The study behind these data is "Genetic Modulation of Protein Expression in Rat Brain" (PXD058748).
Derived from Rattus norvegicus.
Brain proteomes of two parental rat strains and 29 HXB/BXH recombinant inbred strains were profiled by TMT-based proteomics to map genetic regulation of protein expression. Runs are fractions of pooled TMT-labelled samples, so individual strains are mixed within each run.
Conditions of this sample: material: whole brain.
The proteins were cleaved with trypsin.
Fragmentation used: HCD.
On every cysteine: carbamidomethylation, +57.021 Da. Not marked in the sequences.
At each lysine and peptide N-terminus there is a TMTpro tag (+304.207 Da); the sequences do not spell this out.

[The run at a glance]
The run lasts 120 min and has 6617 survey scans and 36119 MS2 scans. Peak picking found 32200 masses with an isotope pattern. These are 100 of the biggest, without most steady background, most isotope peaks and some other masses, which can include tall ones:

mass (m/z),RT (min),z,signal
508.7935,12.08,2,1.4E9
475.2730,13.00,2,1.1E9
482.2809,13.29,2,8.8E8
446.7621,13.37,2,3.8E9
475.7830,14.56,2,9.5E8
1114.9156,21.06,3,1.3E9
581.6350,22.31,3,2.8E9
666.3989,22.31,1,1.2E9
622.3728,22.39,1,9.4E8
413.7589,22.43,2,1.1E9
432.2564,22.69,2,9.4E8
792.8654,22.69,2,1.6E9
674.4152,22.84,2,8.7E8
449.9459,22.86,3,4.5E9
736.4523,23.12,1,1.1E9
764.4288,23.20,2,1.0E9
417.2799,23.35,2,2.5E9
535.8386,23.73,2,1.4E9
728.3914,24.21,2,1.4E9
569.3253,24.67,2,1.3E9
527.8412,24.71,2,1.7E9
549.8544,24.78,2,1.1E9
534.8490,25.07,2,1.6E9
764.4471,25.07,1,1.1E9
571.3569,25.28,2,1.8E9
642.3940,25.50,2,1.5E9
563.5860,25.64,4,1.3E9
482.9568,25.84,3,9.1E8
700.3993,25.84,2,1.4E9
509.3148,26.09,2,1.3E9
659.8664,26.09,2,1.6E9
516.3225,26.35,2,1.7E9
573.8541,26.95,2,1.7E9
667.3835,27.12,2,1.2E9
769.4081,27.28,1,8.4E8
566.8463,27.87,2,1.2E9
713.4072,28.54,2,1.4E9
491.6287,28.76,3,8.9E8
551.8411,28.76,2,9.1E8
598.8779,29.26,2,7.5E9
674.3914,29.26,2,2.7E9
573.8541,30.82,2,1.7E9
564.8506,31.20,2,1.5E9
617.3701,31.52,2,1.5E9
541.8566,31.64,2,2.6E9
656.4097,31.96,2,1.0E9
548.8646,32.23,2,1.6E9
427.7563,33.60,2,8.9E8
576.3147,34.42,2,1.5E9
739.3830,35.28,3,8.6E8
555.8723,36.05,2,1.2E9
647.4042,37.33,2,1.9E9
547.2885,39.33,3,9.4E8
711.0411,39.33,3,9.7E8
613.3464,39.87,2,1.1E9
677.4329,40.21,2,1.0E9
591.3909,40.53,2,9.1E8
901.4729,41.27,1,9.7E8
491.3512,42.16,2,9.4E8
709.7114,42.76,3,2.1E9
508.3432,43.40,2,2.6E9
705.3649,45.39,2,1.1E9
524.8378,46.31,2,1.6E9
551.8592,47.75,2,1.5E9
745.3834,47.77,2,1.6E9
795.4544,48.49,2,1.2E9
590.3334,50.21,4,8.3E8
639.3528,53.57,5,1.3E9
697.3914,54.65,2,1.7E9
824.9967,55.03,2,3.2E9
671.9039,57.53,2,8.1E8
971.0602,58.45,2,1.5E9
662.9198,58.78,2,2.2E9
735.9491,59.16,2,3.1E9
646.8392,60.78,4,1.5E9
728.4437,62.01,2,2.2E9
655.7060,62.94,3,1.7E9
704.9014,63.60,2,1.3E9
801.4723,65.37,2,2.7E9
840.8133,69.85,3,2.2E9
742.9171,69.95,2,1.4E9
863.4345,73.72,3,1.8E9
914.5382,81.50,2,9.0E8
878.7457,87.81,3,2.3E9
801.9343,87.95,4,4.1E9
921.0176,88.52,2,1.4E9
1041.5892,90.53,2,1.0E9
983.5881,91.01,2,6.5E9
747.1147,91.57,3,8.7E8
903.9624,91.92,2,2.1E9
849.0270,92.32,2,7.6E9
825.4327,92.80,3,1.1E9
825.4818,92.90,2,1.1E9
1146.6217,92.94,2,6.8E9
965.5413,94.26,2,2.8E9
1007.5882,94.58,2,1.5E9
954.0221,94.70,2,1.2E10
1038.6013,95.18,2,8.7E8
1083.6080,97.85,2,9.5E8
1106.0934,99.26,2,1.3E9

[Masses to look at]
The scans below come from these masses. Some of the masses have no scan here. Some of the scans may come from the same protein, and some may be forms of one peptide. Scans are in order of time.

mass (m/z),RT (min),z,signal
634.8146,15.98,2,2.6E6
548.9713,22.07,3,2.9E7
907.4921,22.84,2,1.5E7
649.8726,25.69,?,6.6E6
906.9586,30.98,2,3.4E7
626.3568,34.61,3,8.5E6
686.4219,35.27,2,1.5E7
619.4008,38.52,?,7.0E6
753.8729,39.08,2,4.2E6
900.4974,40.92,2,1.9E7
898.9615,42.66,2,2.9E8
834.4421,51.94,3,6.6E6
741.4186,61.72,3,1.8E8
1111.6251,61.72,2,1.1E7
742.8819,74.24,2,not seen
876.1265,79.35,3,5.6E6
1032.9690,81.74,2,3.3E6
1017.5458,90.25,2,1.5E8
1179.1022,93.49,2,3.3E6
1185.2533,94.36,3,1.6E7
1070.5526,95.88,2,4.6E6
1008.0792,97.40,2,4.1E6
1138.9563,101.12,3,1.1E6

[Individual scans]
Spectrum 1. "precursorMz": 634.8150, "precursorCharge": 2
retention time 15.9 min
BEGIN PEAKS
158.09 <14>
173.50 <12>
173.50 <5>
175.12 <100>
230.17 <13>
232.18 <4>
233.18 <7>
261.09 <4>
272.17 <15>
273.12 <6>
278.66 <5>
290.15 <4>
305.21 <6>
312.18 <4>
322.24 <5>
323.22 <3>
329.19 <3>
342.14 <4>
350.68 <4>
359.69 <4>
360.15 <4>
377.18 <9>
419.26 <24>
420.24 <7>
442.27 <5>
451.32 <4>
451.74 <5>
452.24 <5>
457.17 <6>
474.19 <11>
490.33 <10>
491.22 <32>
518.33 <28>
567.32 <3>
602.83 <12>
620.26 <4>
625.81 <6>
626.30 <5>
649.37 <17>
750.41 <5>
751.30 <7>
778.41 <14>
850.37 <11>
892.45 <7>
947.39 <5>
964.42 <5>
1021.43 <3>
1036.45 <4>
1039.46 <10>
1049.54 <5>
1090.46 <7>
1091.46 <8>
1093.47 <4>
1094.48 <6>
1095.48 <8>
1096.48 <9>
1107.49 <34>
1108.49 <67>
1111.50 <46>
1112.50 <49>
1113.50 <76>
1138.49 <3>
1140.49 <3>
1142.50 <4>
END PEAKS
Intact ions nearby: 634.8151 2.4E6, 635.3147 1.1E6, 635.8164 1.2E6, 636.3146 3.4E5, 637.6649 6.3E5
Likeliest peptide: NVMENSDR - confident, 99%
Ions assigned:
- 175.12: y1
- 290.15: y2
- 377.18: y3
- 491.22: y4
- 620.26: y5
- 751.30: y6
- 850.37: y7
- 419.26: b1
- 518.33: b2
- 649.37: b3
- 778.41: b4
- 892.45: b5
- 158.09: y1-NH3
- 273.12: y2-NH3
- 360.15: y3-NH3
- 474.19: y4-NH3
- 490.33: a2
- 750.41: a4
- 625.81: p-H2O++
- 626.30: p-NH3++
- 305.21: whole tag

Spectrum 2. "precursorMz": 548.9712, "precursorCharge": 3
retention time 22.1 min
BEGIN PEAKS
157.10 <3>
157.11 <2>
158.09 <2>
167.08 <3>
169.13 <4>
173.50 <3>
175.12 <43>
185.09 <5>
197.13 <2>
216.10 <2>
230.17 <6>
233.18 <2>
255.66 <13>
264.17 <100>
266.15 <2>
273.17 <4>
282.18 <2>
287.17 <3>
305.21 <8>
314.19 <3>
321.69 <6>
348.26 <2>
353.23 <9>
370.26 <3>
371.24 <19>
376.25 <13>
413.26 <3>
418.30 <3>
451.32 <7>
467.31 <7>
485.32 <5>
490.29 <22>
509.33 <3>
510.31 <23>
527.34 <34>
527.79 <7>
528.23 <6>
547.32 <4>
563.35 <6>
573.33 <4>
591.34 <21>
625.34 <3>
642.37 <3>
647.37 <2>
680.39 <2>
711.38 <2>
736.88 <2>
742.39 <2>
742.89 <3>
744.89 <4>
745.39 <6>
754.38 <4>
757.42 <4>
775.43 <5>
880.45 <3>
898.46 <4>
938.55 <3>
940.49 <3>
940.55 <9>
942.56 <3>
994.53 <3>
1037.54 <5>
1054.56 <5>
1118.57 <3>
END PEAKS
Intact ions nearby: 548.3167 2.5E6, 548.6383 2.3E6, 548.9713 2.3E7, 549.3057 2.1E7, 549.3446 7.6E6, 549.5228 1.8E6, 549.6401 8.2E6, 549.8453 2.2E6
Likeliest peptide: ANTPSVEDPVRR - confident, 99%
Ions assigned:
- 175.12: y1
- 527.34: y4
- 264.17: y4++
- 642.37: y5
- 321.69: y5++
- 1054.56: y9
- 527.79: y9++
- 376.25: b1
- 490.29: b2
- 591.34: b3
- 775.43: b5
- 1118.57: b8
- 157.11: y1-H2O
- 158.09: y1-NH3
- 314.19: y2-NH3
- 413.26: y3-NH3
- 509.33: y4-H2O
- 510.31: y4-NH3
- 255.66: y4-NH3++
- 625.34: y5-NH3
- 754.38: y6-NH3
- 940.49: y8-NH3
- 1037.54: y9-NH3
- 573.33: b3-H2O
- 757.42: b5-H2O
- 348.26: a1
- 563.35: a3
- 157.10: int. PS-CO
- 167.08: int. PS-H2O
- 169.13: int. PV-CO
- 185.09: int. PS
- 197.13: int. PV
- 216.10: int. NT
- 353.23: int. PVR
- 528.23: int. PSVED
- 305.21: whole tag

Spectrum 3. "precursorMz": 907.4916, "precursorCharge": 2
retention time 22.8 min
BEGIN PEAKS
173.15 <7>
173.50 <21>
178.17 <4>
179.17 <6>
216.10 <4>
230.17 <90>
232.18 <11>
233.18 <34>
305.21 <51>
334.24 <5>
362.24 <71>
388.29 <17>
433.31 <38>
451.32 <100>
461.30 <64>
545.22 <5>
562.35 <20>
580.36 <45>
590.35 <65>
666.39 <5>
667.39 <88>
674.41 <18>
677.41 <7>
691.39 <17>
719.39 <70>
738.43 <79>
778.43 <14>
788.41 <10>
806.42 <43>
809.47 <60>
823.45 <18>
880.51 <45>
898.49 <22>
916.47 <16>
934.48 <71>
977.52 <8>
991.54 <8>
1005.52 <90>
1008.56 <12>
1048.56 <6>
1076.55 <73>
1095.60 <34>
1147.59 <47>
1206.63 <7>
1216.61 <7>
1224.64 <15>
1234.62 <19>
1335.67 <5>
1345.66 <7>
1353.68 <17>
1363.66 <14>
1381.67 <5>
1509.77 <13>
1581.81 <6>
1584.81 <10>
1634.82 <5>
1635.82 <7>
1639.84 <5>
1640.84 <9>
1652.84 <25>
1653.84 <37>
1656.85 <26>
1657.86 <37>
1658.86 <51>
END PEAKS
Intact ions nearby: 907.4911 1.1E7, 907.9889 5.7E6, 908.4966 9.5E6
Likeliest peptide: GVEESQAAASEK - confident, 99%
Ions assigned:
- 451.32: y1
- 580.36: y2
- 667.39: y3
- 738.43: y4
- 809.47: y5
- 880.51: y6
- 1008.56: y7
- 1095.60: y8
- 1224.64: y9
- 1353.68: y10
- 362.24: b1
- 461.30: b2
- 590.35: b3
- 719.39: b4
- 806.42: b5
- 934.48: b6
- 1005.52: b7
- 1076.55: b8
- 1147.59: b9
- 1234.62: b10
- 1363.66: b11
- 991.54: y7-NH3
- 1206.63: y9-H2O
- 1335.67: y10-H2O
- 788.41: b5-H2O
- 916.47: b6-H2O
- 1216.61: b10-H2O
- 1345.66: b11-H2O
- 334.24: a1
- 433.31: a2
- 562.35: a3
- 691.39: a4
- 778.43: a5
- 977.52: a7
- 1048.56: a8
- 898.49: p-H2O++
- 216.10: int. SQ
- 305.21: whole tag

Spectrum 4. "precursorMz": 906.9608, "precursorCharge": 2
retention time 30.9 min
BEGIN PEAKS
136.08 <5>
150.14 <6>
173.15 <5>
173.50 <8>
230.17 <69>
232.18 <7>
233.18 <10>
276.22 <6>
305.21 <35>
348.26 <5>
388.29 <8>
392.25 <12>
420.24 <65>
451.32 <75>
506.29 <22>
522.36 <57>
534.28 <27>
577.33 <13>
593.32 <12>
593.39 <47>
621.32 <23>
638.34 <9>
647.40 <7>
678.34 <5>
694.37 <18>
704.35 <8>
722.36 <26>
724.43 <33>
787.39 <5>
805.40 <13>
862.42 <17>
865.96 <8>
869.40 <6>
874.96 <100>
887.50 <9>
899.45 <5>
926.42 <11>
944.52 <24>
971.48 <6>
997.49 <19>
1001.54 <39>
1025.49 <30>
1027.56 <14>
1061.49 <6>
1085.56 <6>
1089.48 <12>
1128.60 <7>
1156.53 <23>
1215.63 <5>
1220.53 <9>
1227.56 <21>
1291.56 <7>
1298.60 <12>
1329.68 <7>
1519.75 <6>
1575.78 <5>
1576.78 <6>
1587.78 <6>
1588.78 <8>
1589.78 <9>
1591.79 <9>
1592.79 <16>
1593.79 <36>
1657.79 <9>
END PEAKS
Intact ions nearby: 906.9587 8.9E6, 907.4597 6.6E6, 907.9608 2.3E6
Likeliest peptide: DNSTM(+15.99)GYMAAK - confident, 99%
Ions assigned:
- 451.32: y1
- 522.36: y2
- 593.39: y3
- 724.43: y4
- 887.50: y5
- 944.52: y6
- 420.24: b1
- 534.28: b2
- 621.32: b3
- 722.36: b4
- 869.40: b5
- 926.42: b6
- 1089.48: b7
- 1220.53: b8
- 1291.56: b9
- 1027.56: y7-CH4SO
- 1128.60: y8-CH4SO
- 1215.63: y9-CH4SO
- 1329.68: y10-CH4SO
- 704.35: b4-H2O
- 805.40: b5-CH4SO
- 862.42: b6-CH4SO
- 1025.49: b7-CH4SO
- 1156.53: b8-CH4SO
- 1227.56: b9-CH4SO
- 1298.60: b10-CH4SO
- 392.25: a1
- 506.29: a2
- 593.32: a3
- 694.37: a4
- 1061.49: a7
- 874.96: p-CH4SO++
- 136.08: imm(Y)
- 305.21: whole tag

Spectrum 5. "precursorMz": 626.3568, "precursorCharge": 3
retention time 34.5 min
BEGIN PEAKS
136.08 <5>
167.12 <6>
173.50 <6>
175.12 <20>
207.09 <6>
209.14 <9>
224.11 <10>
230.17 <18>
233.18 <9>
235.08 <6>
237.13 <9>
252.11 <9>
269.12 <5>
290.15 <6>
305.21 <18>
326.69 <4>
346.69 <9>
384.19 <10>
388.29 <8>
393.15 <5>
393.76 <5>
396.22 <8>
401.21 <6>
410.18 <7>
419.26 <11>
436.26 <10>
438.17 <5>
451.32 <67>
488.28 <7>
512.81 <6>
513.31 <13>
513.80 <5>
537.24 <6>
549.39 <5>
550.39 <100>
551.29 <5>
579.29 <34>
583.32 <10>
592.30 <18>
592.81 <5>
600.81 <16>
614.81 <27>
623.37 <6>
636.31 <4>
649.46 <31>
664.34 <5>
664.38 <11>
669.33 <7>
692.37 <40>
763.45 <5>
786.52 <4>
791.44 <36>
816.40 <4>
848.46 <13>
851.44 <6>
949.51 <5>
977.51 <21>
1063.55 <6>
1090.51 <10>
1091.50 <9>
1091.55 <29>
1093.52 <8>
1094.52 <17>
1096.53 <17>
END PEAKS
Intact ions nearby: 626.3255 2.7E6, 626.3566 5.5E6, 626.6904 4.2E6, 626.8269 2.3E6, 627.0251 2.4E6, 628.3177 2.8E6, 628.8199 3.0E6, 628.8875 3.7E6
Likeliest peptide: NCLVGENHVVK - confident, 99%
Ions assigned:
- 451.32: y1
- 550.39: y2
- 649.46: y3
- 786.52: y4
- 393.76: y4++
- 419.26: b1
- 579.29: b2
- 692.37: b3
- 791.44: b4
- 848.46: b5
- 977.51: b6
- 1091.55: b7
- 614.81: b8++
- 664.34: b9++
- 551.29: a2
- 664.38: a3
- 763.45: a4
- 949.51: a6
- 1063.55: a7
- 209.14: int. HV-CO
- 224.11: int. NH-CO
- 237.13: int. HV
- 252.11: int. NH
- 438.17: int. GENH
- 305.21: whole tag

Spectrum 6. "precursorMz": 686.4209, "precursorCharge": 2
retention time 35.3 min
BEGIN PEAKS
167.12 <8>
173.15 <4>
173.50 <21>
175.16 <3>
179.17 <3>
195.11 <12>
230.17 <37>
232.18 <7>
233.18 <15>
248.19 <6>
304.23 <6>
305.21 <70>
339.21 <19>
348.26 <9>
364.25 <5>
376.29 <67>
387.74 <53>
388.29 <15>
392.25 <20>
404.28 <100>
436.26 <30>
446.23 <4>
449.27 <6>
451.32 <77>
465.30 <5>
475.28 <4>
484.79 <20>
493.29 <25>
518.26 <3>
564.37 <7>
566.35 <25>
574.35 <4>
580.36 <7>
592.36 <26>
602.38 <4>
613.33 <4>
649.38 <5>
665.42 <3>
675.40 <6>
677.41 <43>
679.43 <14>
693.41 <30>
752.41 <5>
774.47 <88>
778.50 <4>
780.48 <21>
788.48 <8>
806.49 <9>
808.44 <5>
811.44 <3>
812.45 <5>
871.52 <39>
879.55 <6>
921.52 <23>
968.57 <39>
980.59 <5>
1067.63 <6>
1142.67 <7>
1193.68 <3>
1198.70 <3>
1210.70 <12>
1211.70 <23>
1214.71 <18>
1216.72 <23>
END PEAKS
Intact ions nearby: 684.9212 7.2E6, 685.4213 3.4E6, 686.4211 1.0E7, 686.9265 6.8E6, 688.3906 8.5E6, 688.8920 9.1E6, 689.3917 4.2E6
Likeliest peptide: STVTIDK - confident, 99%
Ions assigned:
- 451.32: y1
- 566.35: y2
- 679.43: y3
- 780.48: y4
- 879.55: y5
- 980.59: y6
- 392.25: b1
- 493.29: b2
- 592.36: b3
- 693.41: b4
- 806.49: b5
- 921.52: b6
- 475.28: b2-H2O
- 574.35: b3-H2O
- 675.40: b4-H2O
- 788.48: b5-H2O
- 364.25: a1
- 465.30: a2
- 564.37: a3
- 665.42: a4
- 778.50: a5
- 677.41: p-H2O++
- 305.21: whole tag

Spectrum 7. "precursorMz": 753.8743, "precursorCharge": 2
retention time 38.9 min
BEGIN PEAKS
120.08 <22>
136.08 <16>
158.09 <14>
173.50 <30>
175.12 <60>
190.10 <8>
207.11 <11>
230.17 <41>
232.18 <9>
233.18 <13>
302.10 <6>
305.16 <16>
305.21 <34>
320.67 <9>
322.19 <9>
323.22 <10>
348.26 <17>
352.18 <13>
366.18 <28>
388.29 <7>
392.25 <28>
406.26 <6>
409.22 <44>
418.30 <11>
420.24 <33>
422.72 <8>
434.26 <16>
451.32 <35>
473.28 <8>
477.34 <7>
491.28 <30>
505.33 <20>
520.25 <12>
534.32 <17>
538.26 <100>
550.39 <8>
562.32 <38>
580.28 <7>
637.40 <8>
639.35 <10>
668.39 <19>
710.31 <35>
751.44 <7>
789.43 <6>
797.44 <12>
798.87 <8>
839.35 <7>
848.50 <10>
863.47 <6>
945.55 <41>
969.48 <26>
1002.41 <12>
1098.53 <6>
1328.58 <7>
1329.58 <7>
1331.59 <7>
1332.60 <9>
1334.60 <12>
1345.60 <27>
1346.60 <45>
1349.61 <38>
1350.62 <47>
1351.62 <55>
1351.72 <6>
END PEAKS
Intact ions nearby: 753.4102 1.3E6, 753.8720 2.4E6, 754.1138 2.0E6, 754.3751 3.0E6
Likeliest peptide: SIYEGDESFR - confident, 99%
Ions assigned:
- 175.12: y1
- 322.19: y2
- 409.22: y3
- 538.26: y4
- 710.31: y6
- 839.35: y7
- 1002.41: y8
- 392.25: b1
- 505.33: b2
- 668.39: b3
- 797.44: b4
- 969.48: b6
- 1098.53: b7
- 158.09: y1-NH3
- 305.16: y2-NH3
- 520.25: y4-H2O
- 477.34: a2
- 302.10: int. EGD
- 120.08: imm(F)
- 136.08: imm(Y)
- 305.21: whole tag

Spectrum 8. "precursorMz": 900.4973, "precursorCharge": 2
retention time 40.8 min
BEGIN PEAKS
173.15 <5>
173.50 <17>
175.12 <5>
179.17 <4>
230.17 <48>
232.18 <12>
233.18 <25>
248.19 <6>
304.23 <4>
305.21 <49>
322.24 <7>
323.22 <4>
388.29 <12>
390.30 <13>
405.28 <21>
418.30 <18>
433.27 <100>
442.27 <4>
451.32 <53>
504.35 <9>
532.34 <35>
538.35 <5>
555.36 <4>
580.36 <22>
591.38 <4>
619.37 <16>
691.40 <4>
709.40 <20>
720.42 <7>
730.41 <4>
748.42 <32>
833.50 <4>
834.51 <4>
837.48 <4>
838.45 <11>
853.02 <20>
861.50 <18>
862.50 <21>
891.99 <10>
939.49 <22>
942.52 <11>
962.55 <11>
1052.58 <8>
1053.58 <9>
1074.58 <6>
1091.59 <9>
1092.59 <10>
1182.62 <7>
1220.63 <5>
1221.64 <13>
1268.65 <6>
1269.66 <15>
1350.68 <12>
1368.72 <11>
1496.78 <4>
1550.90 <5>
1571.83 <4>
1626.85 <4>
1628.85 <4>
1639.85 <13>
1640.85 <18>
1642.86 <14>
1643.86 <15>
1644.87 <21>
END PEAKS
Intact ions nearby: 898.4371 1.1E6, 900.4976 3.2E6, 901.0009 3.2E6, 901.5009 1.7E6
Likeliest peptide: QVSELTEEEK - confident, 99%
Ions assigned:
- 451.32: y1
- 580.36: y2
- 709.40: y3
- 838.45: y4
- 939.49: y5
- 1052.58: y6
- 1268.65: y8
- 433.27: b1
- 532.34: b2
- 619.37: b3
- 748.42: b4
- 861.50: b5
- 962.55: b6
- 1091.59: b7
- 1220.63: b8
- 691.40: y3-H2O
- 730.41: b4-H2O
- 405.28: a1
- 504.35: a2
- 591.38: a3
- 720.42: a4
- 833.50: a5
- 305.21: whole tag
- 834.51: a5 isotope
- 1053.58: y6 isotope
- 1092.59: b7 isotope

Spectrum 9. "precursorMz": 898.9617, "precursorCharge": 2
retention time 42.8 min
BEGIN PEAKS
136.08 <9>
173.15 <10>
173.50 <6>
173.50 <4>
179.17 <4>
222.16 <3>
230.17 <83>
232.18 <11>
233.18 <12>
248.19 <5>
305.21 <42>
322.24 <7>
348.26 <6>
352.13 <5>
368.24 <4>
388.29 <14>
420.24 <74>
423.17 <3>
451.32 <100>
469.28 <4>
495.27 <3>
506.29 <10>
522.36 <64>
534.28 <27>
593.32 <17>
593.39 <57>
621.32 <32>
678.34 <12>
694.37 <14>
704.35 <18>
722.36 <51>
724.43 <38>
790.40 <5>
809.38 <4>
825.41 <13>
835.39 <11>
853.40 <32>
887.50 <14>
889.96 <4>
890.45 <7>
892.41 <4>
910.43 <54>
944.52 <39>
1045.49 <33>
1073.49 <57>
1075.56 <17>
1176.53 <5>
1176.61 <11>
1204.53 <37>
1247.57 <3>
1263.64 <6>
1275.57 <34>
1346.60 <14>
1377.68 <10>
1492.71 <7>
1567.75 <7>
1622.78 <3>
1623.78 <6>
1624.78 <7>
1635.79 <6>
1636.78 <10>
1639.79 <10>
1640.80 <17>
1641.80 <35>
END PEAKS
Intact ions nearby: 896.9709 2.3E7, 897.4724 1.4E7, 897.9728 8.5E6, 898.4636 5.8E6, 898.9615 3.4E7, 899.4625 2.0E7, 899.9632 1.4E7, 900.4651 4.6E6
Against scan 4, this peptide measures about 16.00 Da lighter. Recurring here: that scan's b3, b4, y1, y2, y3, y4, y5 and y6. Moved by the same mass: scan 4's b5 to 853.40, b6 to 910.43, b7 to 1073.49, b8 to 1204.53, b9 to 1275.57.
Likeliest peptide: DNSTMGYMAAK - confident, 99%
Ions assigned:
- 451.32: y1
- 522.36: y2
- 593.39: y3
- 724.43: y4
- 887.50: y5
- 944.52: y6
- 1075.56: y7
- 1176.61: y8
- 1263.64: y9
- 1377.68: y10
- 420.24: b1
- 534.28: b2
- 621.32: b3
- 722.36: b4
- 853.40: b5
- 910.43: b6
- 1073.49: b7
- 1204.53: b8
- 1275.57: b9
- 1346.60: b10
- 704.35: b4-H2O
- 835.39: b5-H2O
- 892.41: b6-H2O
- 506.29: a2
- 593.32: a3
- 694.37: a4
- 825.41: a5
- 1045.49: a7
- 1176.53: a8
- 1247.57: a9
- 889.96: p-H2O++
- 890.45: p-NH3++
- 352.13: int. MGY
- 423.17: int. GYMA
- 136.08: imm(Y)
- 305.21: whole tag

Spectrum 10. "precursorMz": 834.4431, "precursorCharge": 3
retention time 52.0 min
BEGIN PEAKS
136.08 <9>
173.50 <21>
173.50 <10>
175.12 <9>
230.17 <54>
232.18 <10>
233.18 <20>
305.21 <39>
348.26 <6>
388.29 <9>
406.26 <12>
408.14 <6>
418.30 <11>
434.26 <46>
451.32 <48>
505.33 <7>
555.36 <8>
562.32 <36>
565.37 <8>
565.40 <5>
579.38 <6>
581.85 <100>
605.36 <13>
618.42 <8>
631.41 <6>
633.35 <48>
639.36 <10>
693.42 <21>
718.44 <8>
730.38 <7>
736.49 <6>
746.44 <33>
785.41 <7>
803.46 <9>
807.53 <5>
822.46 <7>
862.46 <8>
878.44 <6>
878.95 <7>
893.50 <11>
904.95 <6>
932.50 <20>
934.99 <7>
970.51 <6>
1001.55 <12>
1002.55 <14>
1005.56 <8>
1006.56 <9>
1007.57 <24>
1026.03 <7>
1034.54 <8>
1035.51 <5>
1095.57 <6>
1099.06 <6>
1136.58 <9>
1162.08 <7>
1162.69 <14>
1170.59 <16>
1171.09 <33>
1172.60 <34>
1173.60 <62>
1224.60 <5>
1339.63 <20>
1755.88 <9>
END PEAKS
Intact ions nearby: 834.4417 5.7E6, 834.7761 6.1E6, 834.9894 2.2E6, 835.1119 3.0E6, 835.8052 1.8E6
Likeliest peptide: EQAIGEYEDLRAENQK - confident, 99%
Ions assigned:
- 451.32: y1
- 579.38: y2
- 693.42: y3
- 822.46: y4
- 893.50: y5
- 1162.69: y7
- 581.85: y7++
- 639.36: y8++
- 785.41: y10++
- 1755.88: y12
- 878.44: y12++
- 934.99: y13++
- 970.51: y14++
- 1034.54: y15++
- 434.26: b1
- 562.32: b2
- 633.35: b3
- 746.44: b4
- 803.46: b5
- 932.50: b6
- 1095.57: b7
- 1224.60: b8
- 1339.63: b9
- 904.95: b13++
- 1026.03: y15-NH3++
- 406.26: a1
- 605.36: a3
- 718.44: a4
- 408.14: int. YED
- 136.08: imm(Y)
- 305.21: whole tag
- 878.95: y12++ isotope

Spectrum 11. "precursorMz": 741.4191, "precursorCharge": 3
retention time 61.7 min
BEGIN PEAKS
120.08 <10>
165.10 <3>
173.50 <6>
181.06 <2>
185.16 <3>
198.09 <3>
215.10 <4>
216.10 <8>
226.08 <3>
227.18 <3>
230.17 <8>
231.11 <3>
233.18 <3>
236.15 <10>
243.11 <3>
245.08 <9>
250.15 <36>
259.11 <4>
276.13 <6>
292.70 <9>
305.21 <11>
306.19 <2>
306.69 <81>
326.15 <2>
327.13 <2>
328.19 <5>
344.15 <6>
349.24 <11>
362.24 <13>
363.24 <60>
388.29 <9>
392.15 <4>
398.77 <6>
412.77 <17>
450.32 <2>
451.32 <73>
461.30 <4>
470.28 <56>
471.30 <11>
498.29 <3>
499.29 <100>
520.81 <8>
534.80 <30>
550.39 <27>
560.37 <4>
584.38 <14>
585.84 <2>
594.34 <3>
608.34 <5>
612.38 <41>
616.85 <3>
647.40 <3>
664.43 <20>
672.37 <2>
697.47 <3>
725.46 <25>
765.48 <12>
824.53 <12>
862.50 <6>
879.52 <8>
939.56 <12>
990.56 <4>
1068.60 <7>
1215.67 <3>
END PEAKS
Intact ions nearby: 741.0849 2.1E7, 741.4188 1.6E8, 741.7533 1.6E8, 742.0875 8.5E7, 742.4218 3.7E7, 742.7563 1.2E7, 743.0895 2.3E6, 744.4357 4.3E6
Likeliest peptide: GHILVDEFQNTNVK - confident, 99%
Ions assigned:
- 451.32: y1
- 550.39: y2
- 664.43: y3
- 765.48: y4
- 879.52: y5
- 362.24: b1
- 499.29: b2
- 250.15: b2++
- 612.38: b3
- 306.69: b3++
- 725.46: b4
- 363.24: b4++
- 824.53: b5
- 412.77: b5++
- 939.56: b6
- 470.28: b6++
- 1068.60: b7
- 534.80: b7++
- 1215.67: b8
- 608.34: b8++
- 672.37: b9++
- 647.40: y3-NH3
- 990.56: y6-NH3
- 471.30: a2
- 584.38: a3
- 697.47: a4
- 198.09: int. NT-H2O
- 215.10: int. VD
- 216.10: int. NT
- 227.18: int. IL
- 243.11: int. QN
- 245.08: int. DE
- 276.13: int. FQ
- 328.19: int. LVD
- 344.15: int. VDE
- 392.15: int. DEF
- 120.08: imm(F)
- 305.21: whole tag

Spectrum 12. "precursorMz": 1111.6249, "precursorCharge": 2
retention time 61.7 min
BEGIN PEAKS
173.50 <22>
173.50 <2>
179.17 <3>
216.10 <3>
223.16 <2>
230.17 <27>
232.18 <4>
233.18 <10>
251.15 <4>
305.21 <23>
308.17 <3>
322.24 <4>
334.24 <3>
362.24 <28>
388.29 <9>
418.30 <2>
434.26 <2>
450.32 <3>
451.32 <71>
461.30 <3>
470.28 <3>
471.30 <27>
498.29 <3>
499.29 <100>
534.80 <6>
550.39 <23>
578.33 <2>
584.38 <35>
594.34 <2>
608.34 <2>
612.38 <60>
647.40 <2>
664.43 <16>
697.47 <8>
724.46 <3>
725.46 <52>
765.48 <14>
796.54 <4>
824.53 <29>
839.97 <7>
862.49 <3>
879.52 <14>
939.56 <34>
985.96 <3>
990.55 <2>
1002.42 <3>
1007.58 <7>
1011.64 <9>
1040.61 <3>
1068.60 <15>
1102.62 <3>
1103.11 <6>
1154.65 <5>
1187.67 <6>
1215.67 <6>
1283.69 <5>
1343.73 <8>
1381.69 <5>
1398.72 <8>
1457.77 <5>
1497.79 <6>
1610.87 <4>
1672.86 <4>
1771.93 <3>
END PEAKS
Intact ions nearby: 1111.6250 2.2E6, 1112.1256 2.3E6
The same neutral mass as scan 11, at another charge and at about the same time. The peaks in common include that scan's b7++, b8, b8++, y1, y2, y3, y4 and y5.
Likeliest peptide: GHILVDEFQNTNVK - confident, 99%
Ions assigned:
- 451.32: y1
- 550.39: y2
- 664.43: y3
- 765.48: y4
- 879.52: y5
- 1007.58: y6
- 1154.65: y7
- 1283.69: y8
- 1398.72: y9
- 1497.79: y10
- 1610.87: y11
- 362.24: b1
- 499.29: b2
- 612.38: b3
- 725.46: b4
- 824.53: b5
- 939.56: b6
- 1068.60: b7
- 534.80: b7++
- 1215.67: b8
- 608.34: b8++
- 1343.73: b9
- 1457.77: b10
- 1672.86: b12
- 1771.93: b13
- 647.40: y3-NH3
- 990.55: y6-NH3
- 1381.69: y9-NH3
- 334.24: a1
- 471.30: a2
- 584.38: a3
- 697.47: a4
- 796.54: a5
- 1040.61: a7
- 1187.67: a8
- 1102.62: p-H2O++
- 1103.11: p-NH3++
- 216.10: int. NT
- 223.16: int. HI-CO
- 251.15: int. HI
- 305.21: whole tag

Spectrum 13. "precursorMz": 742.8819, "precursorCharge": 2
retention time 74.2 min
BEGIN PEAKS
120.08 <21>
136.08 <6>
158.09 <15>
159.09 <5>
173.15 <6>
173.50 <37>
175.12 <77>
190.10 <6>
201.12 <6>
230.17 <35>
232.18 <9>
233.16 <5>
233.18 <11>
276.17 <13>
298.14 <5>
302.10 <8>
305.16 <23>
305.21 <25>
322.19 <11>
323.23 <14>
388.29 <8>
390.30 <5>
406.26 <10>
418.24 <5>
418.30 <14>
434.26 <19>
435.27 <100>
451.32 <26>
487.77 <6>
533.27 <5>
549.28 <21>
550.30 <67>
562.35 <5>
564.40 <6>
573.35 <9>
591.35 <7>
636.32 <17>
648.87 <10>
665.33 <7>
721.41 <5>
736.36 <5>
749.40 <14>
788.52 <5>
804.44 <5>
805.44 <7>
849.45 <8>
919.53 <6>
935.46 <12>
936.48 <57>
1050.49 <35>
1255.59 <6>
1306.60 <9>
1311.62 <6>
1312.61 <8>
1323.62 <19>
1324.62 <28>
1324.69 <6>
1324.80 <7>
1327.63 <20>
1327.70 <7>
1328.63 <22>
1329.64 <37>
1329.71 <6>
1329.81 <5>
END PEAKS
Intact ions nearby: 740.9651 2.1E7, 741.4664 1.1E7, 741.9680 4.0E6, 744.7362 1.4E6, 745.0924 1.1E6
Likeliest peptide: EDSLADDLFR - confident, 99%
Ions assigned:
- 175.12: y1
- 322.19: y2
- 435.27: y3
- 550.30: y4
- 665.33: y5
- 736.36: y6
- 849.45: y7
- 936.48: y8
- 434.26: b1
- 549.28: b2
- 636.32: b3
- 749.40: b4
- 935.46: b6
- 1050.49: b7
- 158.09: y1-NH3
- 305.16: y2-NH3
- 418.24: y3-NH3
- 533.27: y4-NH3
- 406.26: a1
- 721.41: a4
- 201.12: int. SL
- 302.10: int. ADD
- 120.08: imm(F)
- 305.21: whole tag

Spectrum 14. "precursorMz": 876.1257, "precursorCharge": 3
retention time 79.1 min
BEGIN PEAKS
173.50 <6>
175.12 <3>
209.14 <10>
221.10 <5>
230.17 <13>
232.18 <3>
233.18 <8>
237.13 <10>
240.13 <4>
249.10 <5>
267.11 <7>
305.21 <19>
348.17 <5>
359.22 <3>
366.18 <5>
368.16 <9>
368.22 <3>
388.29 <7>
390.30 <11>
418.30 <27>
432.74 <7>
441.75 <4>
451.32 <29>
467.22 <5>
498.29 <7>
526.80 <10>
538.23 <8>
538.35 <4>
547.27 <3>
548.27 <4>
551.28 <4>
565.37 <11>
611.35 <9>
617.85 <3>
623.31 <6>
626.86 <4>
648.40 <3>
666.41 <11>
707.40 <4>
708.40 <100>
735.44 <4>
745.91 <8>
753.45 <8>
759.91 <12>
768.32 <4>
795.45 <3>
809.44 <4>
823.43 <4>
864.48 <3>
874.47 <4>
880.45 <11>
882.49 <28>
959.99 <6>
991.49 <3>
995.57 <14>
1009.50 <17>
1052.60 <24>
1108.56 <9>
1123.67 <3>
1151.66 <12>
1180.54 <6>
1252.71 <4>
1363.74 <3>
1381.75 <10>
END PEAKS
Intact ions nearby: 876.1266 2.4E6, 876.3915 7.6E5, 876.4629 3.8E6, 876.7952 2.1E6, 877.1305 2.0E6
Likeliest peptide: LFTSELGVTEHVEGDPCK - confident, 99%
Ions assigned:
- 451.32: y1
- 611.35: y2
- 708.40: y3
- 823.43: y4
- 880.45: y5
- 1009.50: y6
- 1108.56: y7
- 623.31: y8++
- 418.30: b1
- 565.37: b2
- 666.41: b3
- 753.45: b4
- 882.49: b5
- 995.57: b6
- 1052.60: b7
- 1151.66: b8
- 1252.71: b9
- 1381.75: b10
- 759.91: b11++
- 809.44: b12++
- 959.99: b15++
- 991.49: y6-H2O
- 648.40: b3-H2O
- 735.44: b4-H2O
- 864.48: b5-H2O
- 1363.74: b10-H2O
- 390.30: a1
- 1123.67: a8
- 209.14: int. HV-CO
- 237.13: int. HV
- 249.10: int. EH-H2O
- 267.11: int. EH
- 348.17: int. EHV-H2O
- 366.18: int. EHV
- 368.16: int. TEH
- 467.22: int. VTEH
- 305.21: whole tag

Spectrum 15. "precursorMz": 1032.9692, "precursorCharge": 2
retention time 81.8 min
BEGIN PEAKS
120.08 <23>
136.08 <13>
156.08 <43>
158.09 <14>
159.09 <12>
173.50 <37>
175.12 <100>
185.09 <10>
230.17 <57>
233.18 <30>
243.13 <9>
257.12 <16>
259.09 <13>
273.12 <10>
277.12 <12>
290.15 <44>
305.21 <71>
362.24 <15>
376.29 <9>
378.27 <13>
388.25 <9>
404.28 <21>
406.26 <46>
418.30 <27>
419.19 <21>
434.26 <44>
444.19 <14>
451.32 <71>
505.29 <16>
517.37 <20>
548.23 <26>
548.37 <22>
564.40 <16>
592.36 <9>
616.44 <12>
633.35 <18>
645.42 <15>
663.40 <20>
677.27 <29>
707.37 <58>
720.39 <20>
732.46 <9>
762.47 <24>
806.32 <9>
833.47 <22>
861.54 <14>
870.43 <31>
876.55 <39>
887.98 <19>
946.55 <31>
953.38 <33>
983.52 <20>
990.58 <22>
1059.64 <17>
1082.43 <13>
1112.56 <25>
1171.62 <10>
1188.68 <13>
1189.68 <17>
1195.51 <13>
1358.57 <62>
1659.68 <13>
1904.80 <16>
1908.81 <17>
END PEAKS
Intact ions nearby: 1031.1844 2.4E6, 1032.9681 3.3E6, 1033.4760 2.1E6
Likeliest peptide: TWDYLEFEEEEDR - confident, 99%
Ions assigned:
- 175.12: y1
- 290.15: y2
- 419.19: y3
- 548.23: y4
- 677.27: y5
- 806.32: y6
- 953.38: y7
- 1082.43: y8
- 1195.51: y9
- 1358.57: y10
- 1659.68: y12
- 406.26: b1
- 707.37: b3
- 870.43: b4
- 983.52: b5
- 1112.56: b6
- 158.09: y1-NH3
- 273.12: y2-NH3
- 378.27: a1
- 120.08: imm(F)
- 136.08: imm(Y)
- 159.09: imm(W)
- 305.21: whole tag
Probable co-eluting peptide: EAQSILLEPSQLK, 2+, precursor 1032.61. Ions: y1 451.32, b2 505.29, y2 564.40, b3 633.35, b4 720.39, b5 833.47, y5 876.55, b6 946.55, b7 1059.64, b8 1188.68

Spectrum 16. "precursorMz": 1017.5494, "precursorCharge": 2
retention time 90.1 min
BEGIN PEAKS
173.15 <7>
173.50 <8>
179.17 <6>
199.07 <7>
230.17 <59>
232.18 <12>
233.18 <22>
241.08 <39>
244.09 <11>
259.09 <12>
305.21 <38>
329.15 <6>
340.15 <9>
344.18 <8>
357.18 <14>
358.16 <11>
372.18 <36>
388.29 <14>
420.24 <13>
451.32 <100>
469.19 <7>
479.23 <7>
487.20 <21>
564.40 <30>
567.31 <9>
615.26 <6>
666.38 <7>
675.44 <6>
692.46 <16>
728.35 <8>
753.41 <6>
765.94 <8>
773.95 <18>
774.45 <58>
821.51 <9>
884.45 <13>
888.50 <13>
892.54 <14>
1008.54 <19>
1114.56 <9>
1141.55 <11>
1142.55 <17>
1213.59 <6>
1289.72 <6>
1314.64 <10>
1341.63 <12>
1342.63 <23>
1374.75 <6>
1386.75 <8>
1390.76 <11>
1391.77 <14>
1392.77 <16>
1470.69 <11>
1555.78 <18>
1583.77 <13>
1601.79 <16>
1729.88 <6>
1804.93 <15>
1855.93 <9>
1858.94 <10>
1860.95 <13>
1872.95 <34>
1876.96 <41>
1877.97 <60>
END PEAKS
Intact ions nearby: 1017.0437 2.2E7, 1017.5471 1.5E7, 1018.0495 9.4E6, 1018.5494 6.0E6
Likeliest peptide: FSDCTRAAEQLK - leaning, 75%
Ions assigned:
- 451.32: y1
- 564.40: y2
- 692.46: y3
- 821.51: y4
- 892.54: y5
- 1142.55: b7
- 1213.59: b8
- 1342.63: b9
- 1470.69: b10
- 1583.77: b11
- 675.44: y3-NH3
- 1114.56: a7
- 1314.64: a9
- 1555.78: a11
- 1008.54: p-H2O++
- 329.15: int. AEQ
- 305.21: whole tag

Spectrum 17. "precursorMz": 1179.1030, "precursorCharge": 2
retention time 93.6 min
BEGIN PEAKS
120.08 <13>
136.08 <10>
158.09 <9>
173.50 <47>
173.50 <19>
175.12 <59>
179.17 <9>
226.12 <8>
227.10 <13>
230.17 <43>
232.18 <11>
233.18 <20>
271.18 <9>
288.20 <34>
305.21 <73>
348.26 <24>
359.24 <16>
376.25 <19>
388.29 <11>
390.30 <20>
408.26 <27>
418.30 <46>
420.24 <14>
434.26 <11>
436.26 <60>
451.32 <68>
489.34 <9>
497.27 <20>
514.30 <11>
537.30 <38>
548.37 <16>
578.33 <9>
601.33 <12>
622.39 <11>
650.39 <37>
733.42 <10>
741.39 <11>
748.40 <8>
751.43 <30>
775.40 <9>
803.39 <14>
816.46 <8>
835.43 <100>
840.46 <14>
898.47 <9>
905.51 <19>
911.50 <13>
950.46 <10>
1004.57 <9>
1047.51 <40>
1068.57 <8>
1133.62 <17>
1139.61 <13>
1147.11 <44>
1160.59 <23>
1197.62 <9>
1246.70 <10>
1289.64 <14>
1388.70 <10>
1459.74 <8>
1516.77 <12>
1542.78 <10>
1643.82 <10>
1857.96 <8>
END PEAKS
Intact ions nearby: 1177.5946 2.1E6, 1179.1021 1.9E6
Likeliest peptide: MTLTM(+15.99)AVELPDSFSPELR - confident, 99%
Ions assigned:
- 175.12: y1
- 288.20: y2
- 514.30: y4
- 601.33: y5
- 748.40: y6
- 835.43: y7
- 950.46: y8
- 1047.51: y9
- 1160.59: y10
- 1289.64: y11
- 1388.70: y12
- 1459.74: y13
- 436.26: b1
- 537.30: b2
- 650.39: b3
- 751.43: b4
- 898.47: b5
- 1068.57: b7
- 1197.62: b8
- 158.09: y1-NH3
- 271.18: y2-NH3
- 497.27: y4-NH3
- 1542.78: y14-CH4SO
- 1643.82: y15-CH4SO
- 1857.96: y17-CH4SO
- 733.42: b4-H2O
- 905.51: b6-CH4SO
- 1004.57: b7-CH4SO
- 1133.62: b8-CH4SO
- 1246.70: b9-CH4SO
- 408.26: a1
- 622.39: a3
- 1147.11: p-CH4SO++
- 227.10: int. PE
- 120.08: imm(F)
- 305.21: whole tag

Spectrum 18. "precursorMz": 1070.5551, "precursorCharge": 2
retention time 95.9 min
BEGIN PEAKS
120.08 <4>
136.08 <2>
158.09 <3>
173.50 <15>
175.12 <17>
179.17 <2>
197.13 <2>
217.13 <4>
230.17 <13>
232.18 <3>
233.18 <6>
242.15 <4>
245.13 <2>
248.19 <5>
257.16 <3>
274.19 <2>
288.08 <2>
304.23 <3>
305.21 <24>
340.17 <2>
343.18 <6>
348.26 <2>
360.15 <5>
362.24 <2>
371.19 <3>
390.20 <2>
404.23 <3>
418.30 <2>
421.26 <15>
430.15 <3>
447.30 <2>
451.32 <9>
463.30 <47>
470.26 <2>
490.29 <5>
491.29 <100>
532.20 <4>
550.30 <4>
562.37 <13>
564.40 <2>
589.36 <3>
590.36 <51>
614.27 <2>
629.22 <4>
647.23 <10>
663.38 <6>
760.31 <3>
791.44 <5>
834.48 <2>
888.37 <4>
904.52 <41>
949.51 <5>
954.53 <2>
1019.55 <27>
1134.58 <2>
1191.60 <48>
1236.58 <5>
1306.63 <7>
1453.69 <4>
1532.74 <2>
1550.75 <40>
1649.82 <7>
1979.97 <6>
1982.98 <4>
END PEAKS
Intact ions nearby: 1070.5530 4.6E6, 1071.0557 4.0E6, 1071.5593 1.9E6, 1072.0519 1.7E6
Likeliest peptide: WVPFDGDDIQLEFVR - confident, 99%
Ions assigned:
- 175.12: y1
- 274.19: y2
- 421.26: y3
- 550.30: y4
- 663.38: y5
- 791.44: y6
- 904.52: y7
- 1019.55: y8
- 1134.58: y9
- 1191.60: y10
- 1306.63: y11
- 1453.69: y12
- 1550.75: y13
- 1649.82: y14
- 491.29: b1
- 590.36: b2
- 834.48: b4
- 949.51: b5
- 1236.58: b8
- 158.09: y1-NH3
- 257.16: y2-NH3
- 404.23: y3-NH3
- 1532.74: y13-H2O
- 463.30: a1
- 562.37: a2
- 197.13: int. VP
- 217.13: int. PF-CO
- 242.15: int. IQ
- 245.13: int. PF
- 288.08: int. DGD
- 360.15: int. PFD
- 371.19: int. QLE
- 390.20: int. LEF
- 470.26: int. DIQL
- 532.20: int. PFDGD
- 647.23: int. PFDGDD
- 120.08: imm(F)
- 305.21: whole tag

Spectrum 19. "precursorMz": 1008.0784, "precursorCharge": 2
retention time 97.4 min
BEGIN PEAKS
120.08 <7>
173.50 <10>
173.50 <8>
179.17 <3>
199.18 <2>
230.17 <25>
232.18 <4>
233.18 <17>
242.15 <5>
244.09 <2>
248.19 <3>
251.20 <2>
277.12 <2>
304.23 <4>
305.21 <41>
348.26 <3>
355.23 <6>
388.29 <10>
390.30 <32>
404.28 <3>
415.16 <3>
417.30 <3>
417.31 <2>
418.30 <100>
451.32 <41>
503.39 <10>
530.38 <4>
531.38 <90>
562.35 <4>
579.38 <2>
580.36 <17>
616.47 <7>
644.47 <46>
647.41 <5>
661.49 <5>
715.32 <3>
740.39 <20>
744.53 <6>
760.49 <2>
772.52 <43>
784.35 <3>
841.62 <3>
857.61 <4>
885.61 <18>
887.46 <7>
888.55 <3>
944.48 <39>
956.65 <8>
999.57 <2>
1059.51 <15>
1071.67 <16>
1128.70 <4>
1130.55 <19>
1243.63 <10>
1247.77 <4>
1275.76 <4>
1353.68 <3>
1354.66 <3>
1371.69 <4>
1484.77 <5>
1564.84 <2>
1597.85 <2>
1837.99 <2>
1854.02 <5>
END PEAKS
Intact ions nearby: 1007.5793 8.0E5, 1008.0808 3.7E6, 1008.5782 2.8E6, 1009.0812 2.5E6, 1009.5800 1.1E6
Likeliest peptide: LLIQLADGFCEK - confident, 99%
Ions assigned:
- 451.32: y1
- 580.36: y2
- 740.39: y3
- 887.46: y4
- 944.48: y5
- 1059.51: y6
- 1130.55: y7
- 1243.63: y8
- 1371.69: y9
- 1484.77: y10
- 1597.85: y11
- 418.30: b1
- 531.38: b2
- 644.47: b3
- 772.52: b4
- 885.61: b5
- 956.65: b6
- 1071.67: b7
- 1128.70: b8
- 1275.76: b9
- 1564.84: b11
- 562.35: y2-H2O
- 1353.68: y9-H2O
- 1354.66: y9-NH3
- 390.30: a1
- 503.39: a2
- 616.47: a3
- 744.53: a4
- 857.61: a5
- 1247.77: a9
- 242.15: int. IQ
- 244.09: int. ADG
- 355.23: int. LIQ
- 120.08: imm(F)
- 305.21: whole tag

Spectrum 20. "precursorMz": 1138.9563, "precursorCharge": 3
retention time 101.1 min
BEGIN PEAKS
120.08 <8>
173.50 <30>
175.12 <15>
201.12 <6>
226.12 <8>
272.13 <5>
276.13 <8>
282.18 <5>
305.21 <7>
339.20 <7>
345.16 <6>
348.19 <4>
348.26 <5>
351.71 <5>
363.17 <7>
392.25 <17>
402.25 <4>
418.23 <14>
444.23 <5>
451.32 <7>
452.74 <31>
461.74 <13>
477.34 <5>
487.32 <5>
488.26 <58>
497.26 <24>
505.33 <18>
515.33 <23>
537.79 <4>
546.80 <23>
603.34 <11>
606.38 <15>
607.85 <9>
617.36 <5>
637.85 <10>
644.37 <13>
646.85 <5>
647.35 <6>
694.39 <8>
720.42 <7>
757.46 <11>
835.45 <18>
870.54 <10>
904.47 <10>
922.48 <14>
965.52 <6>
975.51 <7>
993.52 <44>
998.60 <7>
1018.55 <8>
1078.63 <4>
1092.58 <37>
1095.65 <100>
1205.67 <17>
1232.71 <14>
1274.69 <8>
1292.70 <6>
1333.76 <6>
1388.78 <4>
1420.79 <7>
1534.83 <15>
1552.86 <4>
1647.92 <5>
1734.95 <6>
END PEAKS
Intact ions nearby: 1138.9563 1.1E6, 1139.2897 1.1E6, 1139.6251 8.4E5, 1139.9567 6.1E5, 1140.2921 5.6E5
Likeliest peptide: SITNDSAVLSLFQSINSTHPQLLELLNR - confident, 99%
Ions assigned:
- 175.12: y1
- 402.25: y3
- 515.33: y4
- 644.37: y5
- 757.46: y6
- 870.54: y7
- 998.60: y8
- 1095.65: y9
- 1232.71: y10
- 1333.76: y11
- 1420.79: y12
- 1534.83: y13
- 1647.92: y14
- 1734.95: y15
- 392.25: b1
- 505.33: b2
- 606.38: b3
- 720.42: b4
- 835.45: b5
- 922.48: b6
- 993.52: b7
- 1092.58: b8
- 1205.67: b9
- 1292.70: b10
- 1552.86: b12
- 272.13: y2-NH3
- 1078.63: y9-NH3
- 607.85: y10-H2O++
- 487.32: b2-H2O
- 904.47: b6-H2O
- 975.51: b7-H2O
- 1274.69: b10-H2O
- 477.34: a2
- 965.52: a7
- 201.12: int. LS
- 226.12: int. PQ
- 276.13: int. FQ
- 339.20: int. PQL
- 345.16: int. FQS-H2O
- 348.19: int. SLF
- 363.17: int. FQS
- 120.08: imm(F)
- 305.21: whole tag

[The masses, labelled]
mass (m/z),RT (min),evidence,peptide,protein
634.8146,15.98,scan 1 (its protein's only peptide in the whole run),NVMENSDR,Nup35 (rests on one peptide)
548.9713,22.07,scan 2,ANTPSVEDPVRR,Plppr4
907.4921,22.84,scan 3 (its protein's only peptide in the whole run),GVEESQAAASEK,Tmed8 (rests on one peptide)
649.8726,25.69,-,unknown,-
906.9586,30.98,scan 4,DNSTM(+15.99)GYMAAK,Hsp90aa1
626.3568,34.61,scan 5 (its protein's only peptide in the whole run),NCLVGENHVVK,Abl2 (rests on one peptide)
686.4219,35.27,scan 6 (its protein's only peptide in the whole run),STVTIDK,Fam185a (rests on one peptide)
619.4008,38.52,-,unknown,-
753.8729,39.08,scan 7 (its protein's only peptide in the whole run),SIYEGDESFR,Rwdd4 (rests on one peptide)
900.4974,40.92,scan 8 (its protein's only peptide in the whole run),QVSELTEEEK,Mrps7 (rests on one peptide)
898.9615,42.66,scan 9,DNSTMGYMAAK,Hsp90aa1
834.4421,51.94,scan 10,EQAIGEYEDLRAENQK,Shtn1
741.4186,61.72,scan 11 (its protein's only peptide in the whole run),GHILVDEFQNTNVK,Gsr (rests on one peptide)
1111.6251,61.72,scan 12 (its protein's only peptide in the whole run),GHILVDEFQNTNVK,Gsr (rests on one peptide)
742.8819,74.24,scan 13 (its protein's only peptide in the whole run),EDSLADDLFR,Nbn (rests on one peptide)
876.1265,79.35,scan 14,LFTSELGVTEHVEGDPCK,Trio
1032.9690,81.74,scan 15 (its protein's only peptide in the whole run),TWDYLEFEEEEDR,Glmn (rests on one peptide)
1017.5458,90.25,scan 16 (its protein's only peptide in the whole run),FSDCTRAAEQLK (uncertain),"Cep19, if the peptide is right (rests on one peptide)"
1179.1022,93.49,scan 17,MTLTM(+15.99)AVELPDSFSPELR,Grk2
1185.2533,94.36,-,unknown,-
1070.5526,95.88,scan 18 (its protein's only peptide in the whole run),WVPFDGDDIQLEFVR,Ddost (rests on one peptide)
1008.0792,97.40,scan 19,LLIQLADGFCEK,Trio
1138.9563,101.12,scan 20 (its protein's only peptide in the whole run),SITNDSAVLSLFQSINSTHPQLLELLNR,Hgs (rests on one peptide)

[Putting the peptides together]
- Scans 14 and 19: 2 peptides of Triple functional domain protein (Trio, F1M0Z1). These scans cover residues 1198-1209 and 1537-1554 of its 3100 residues.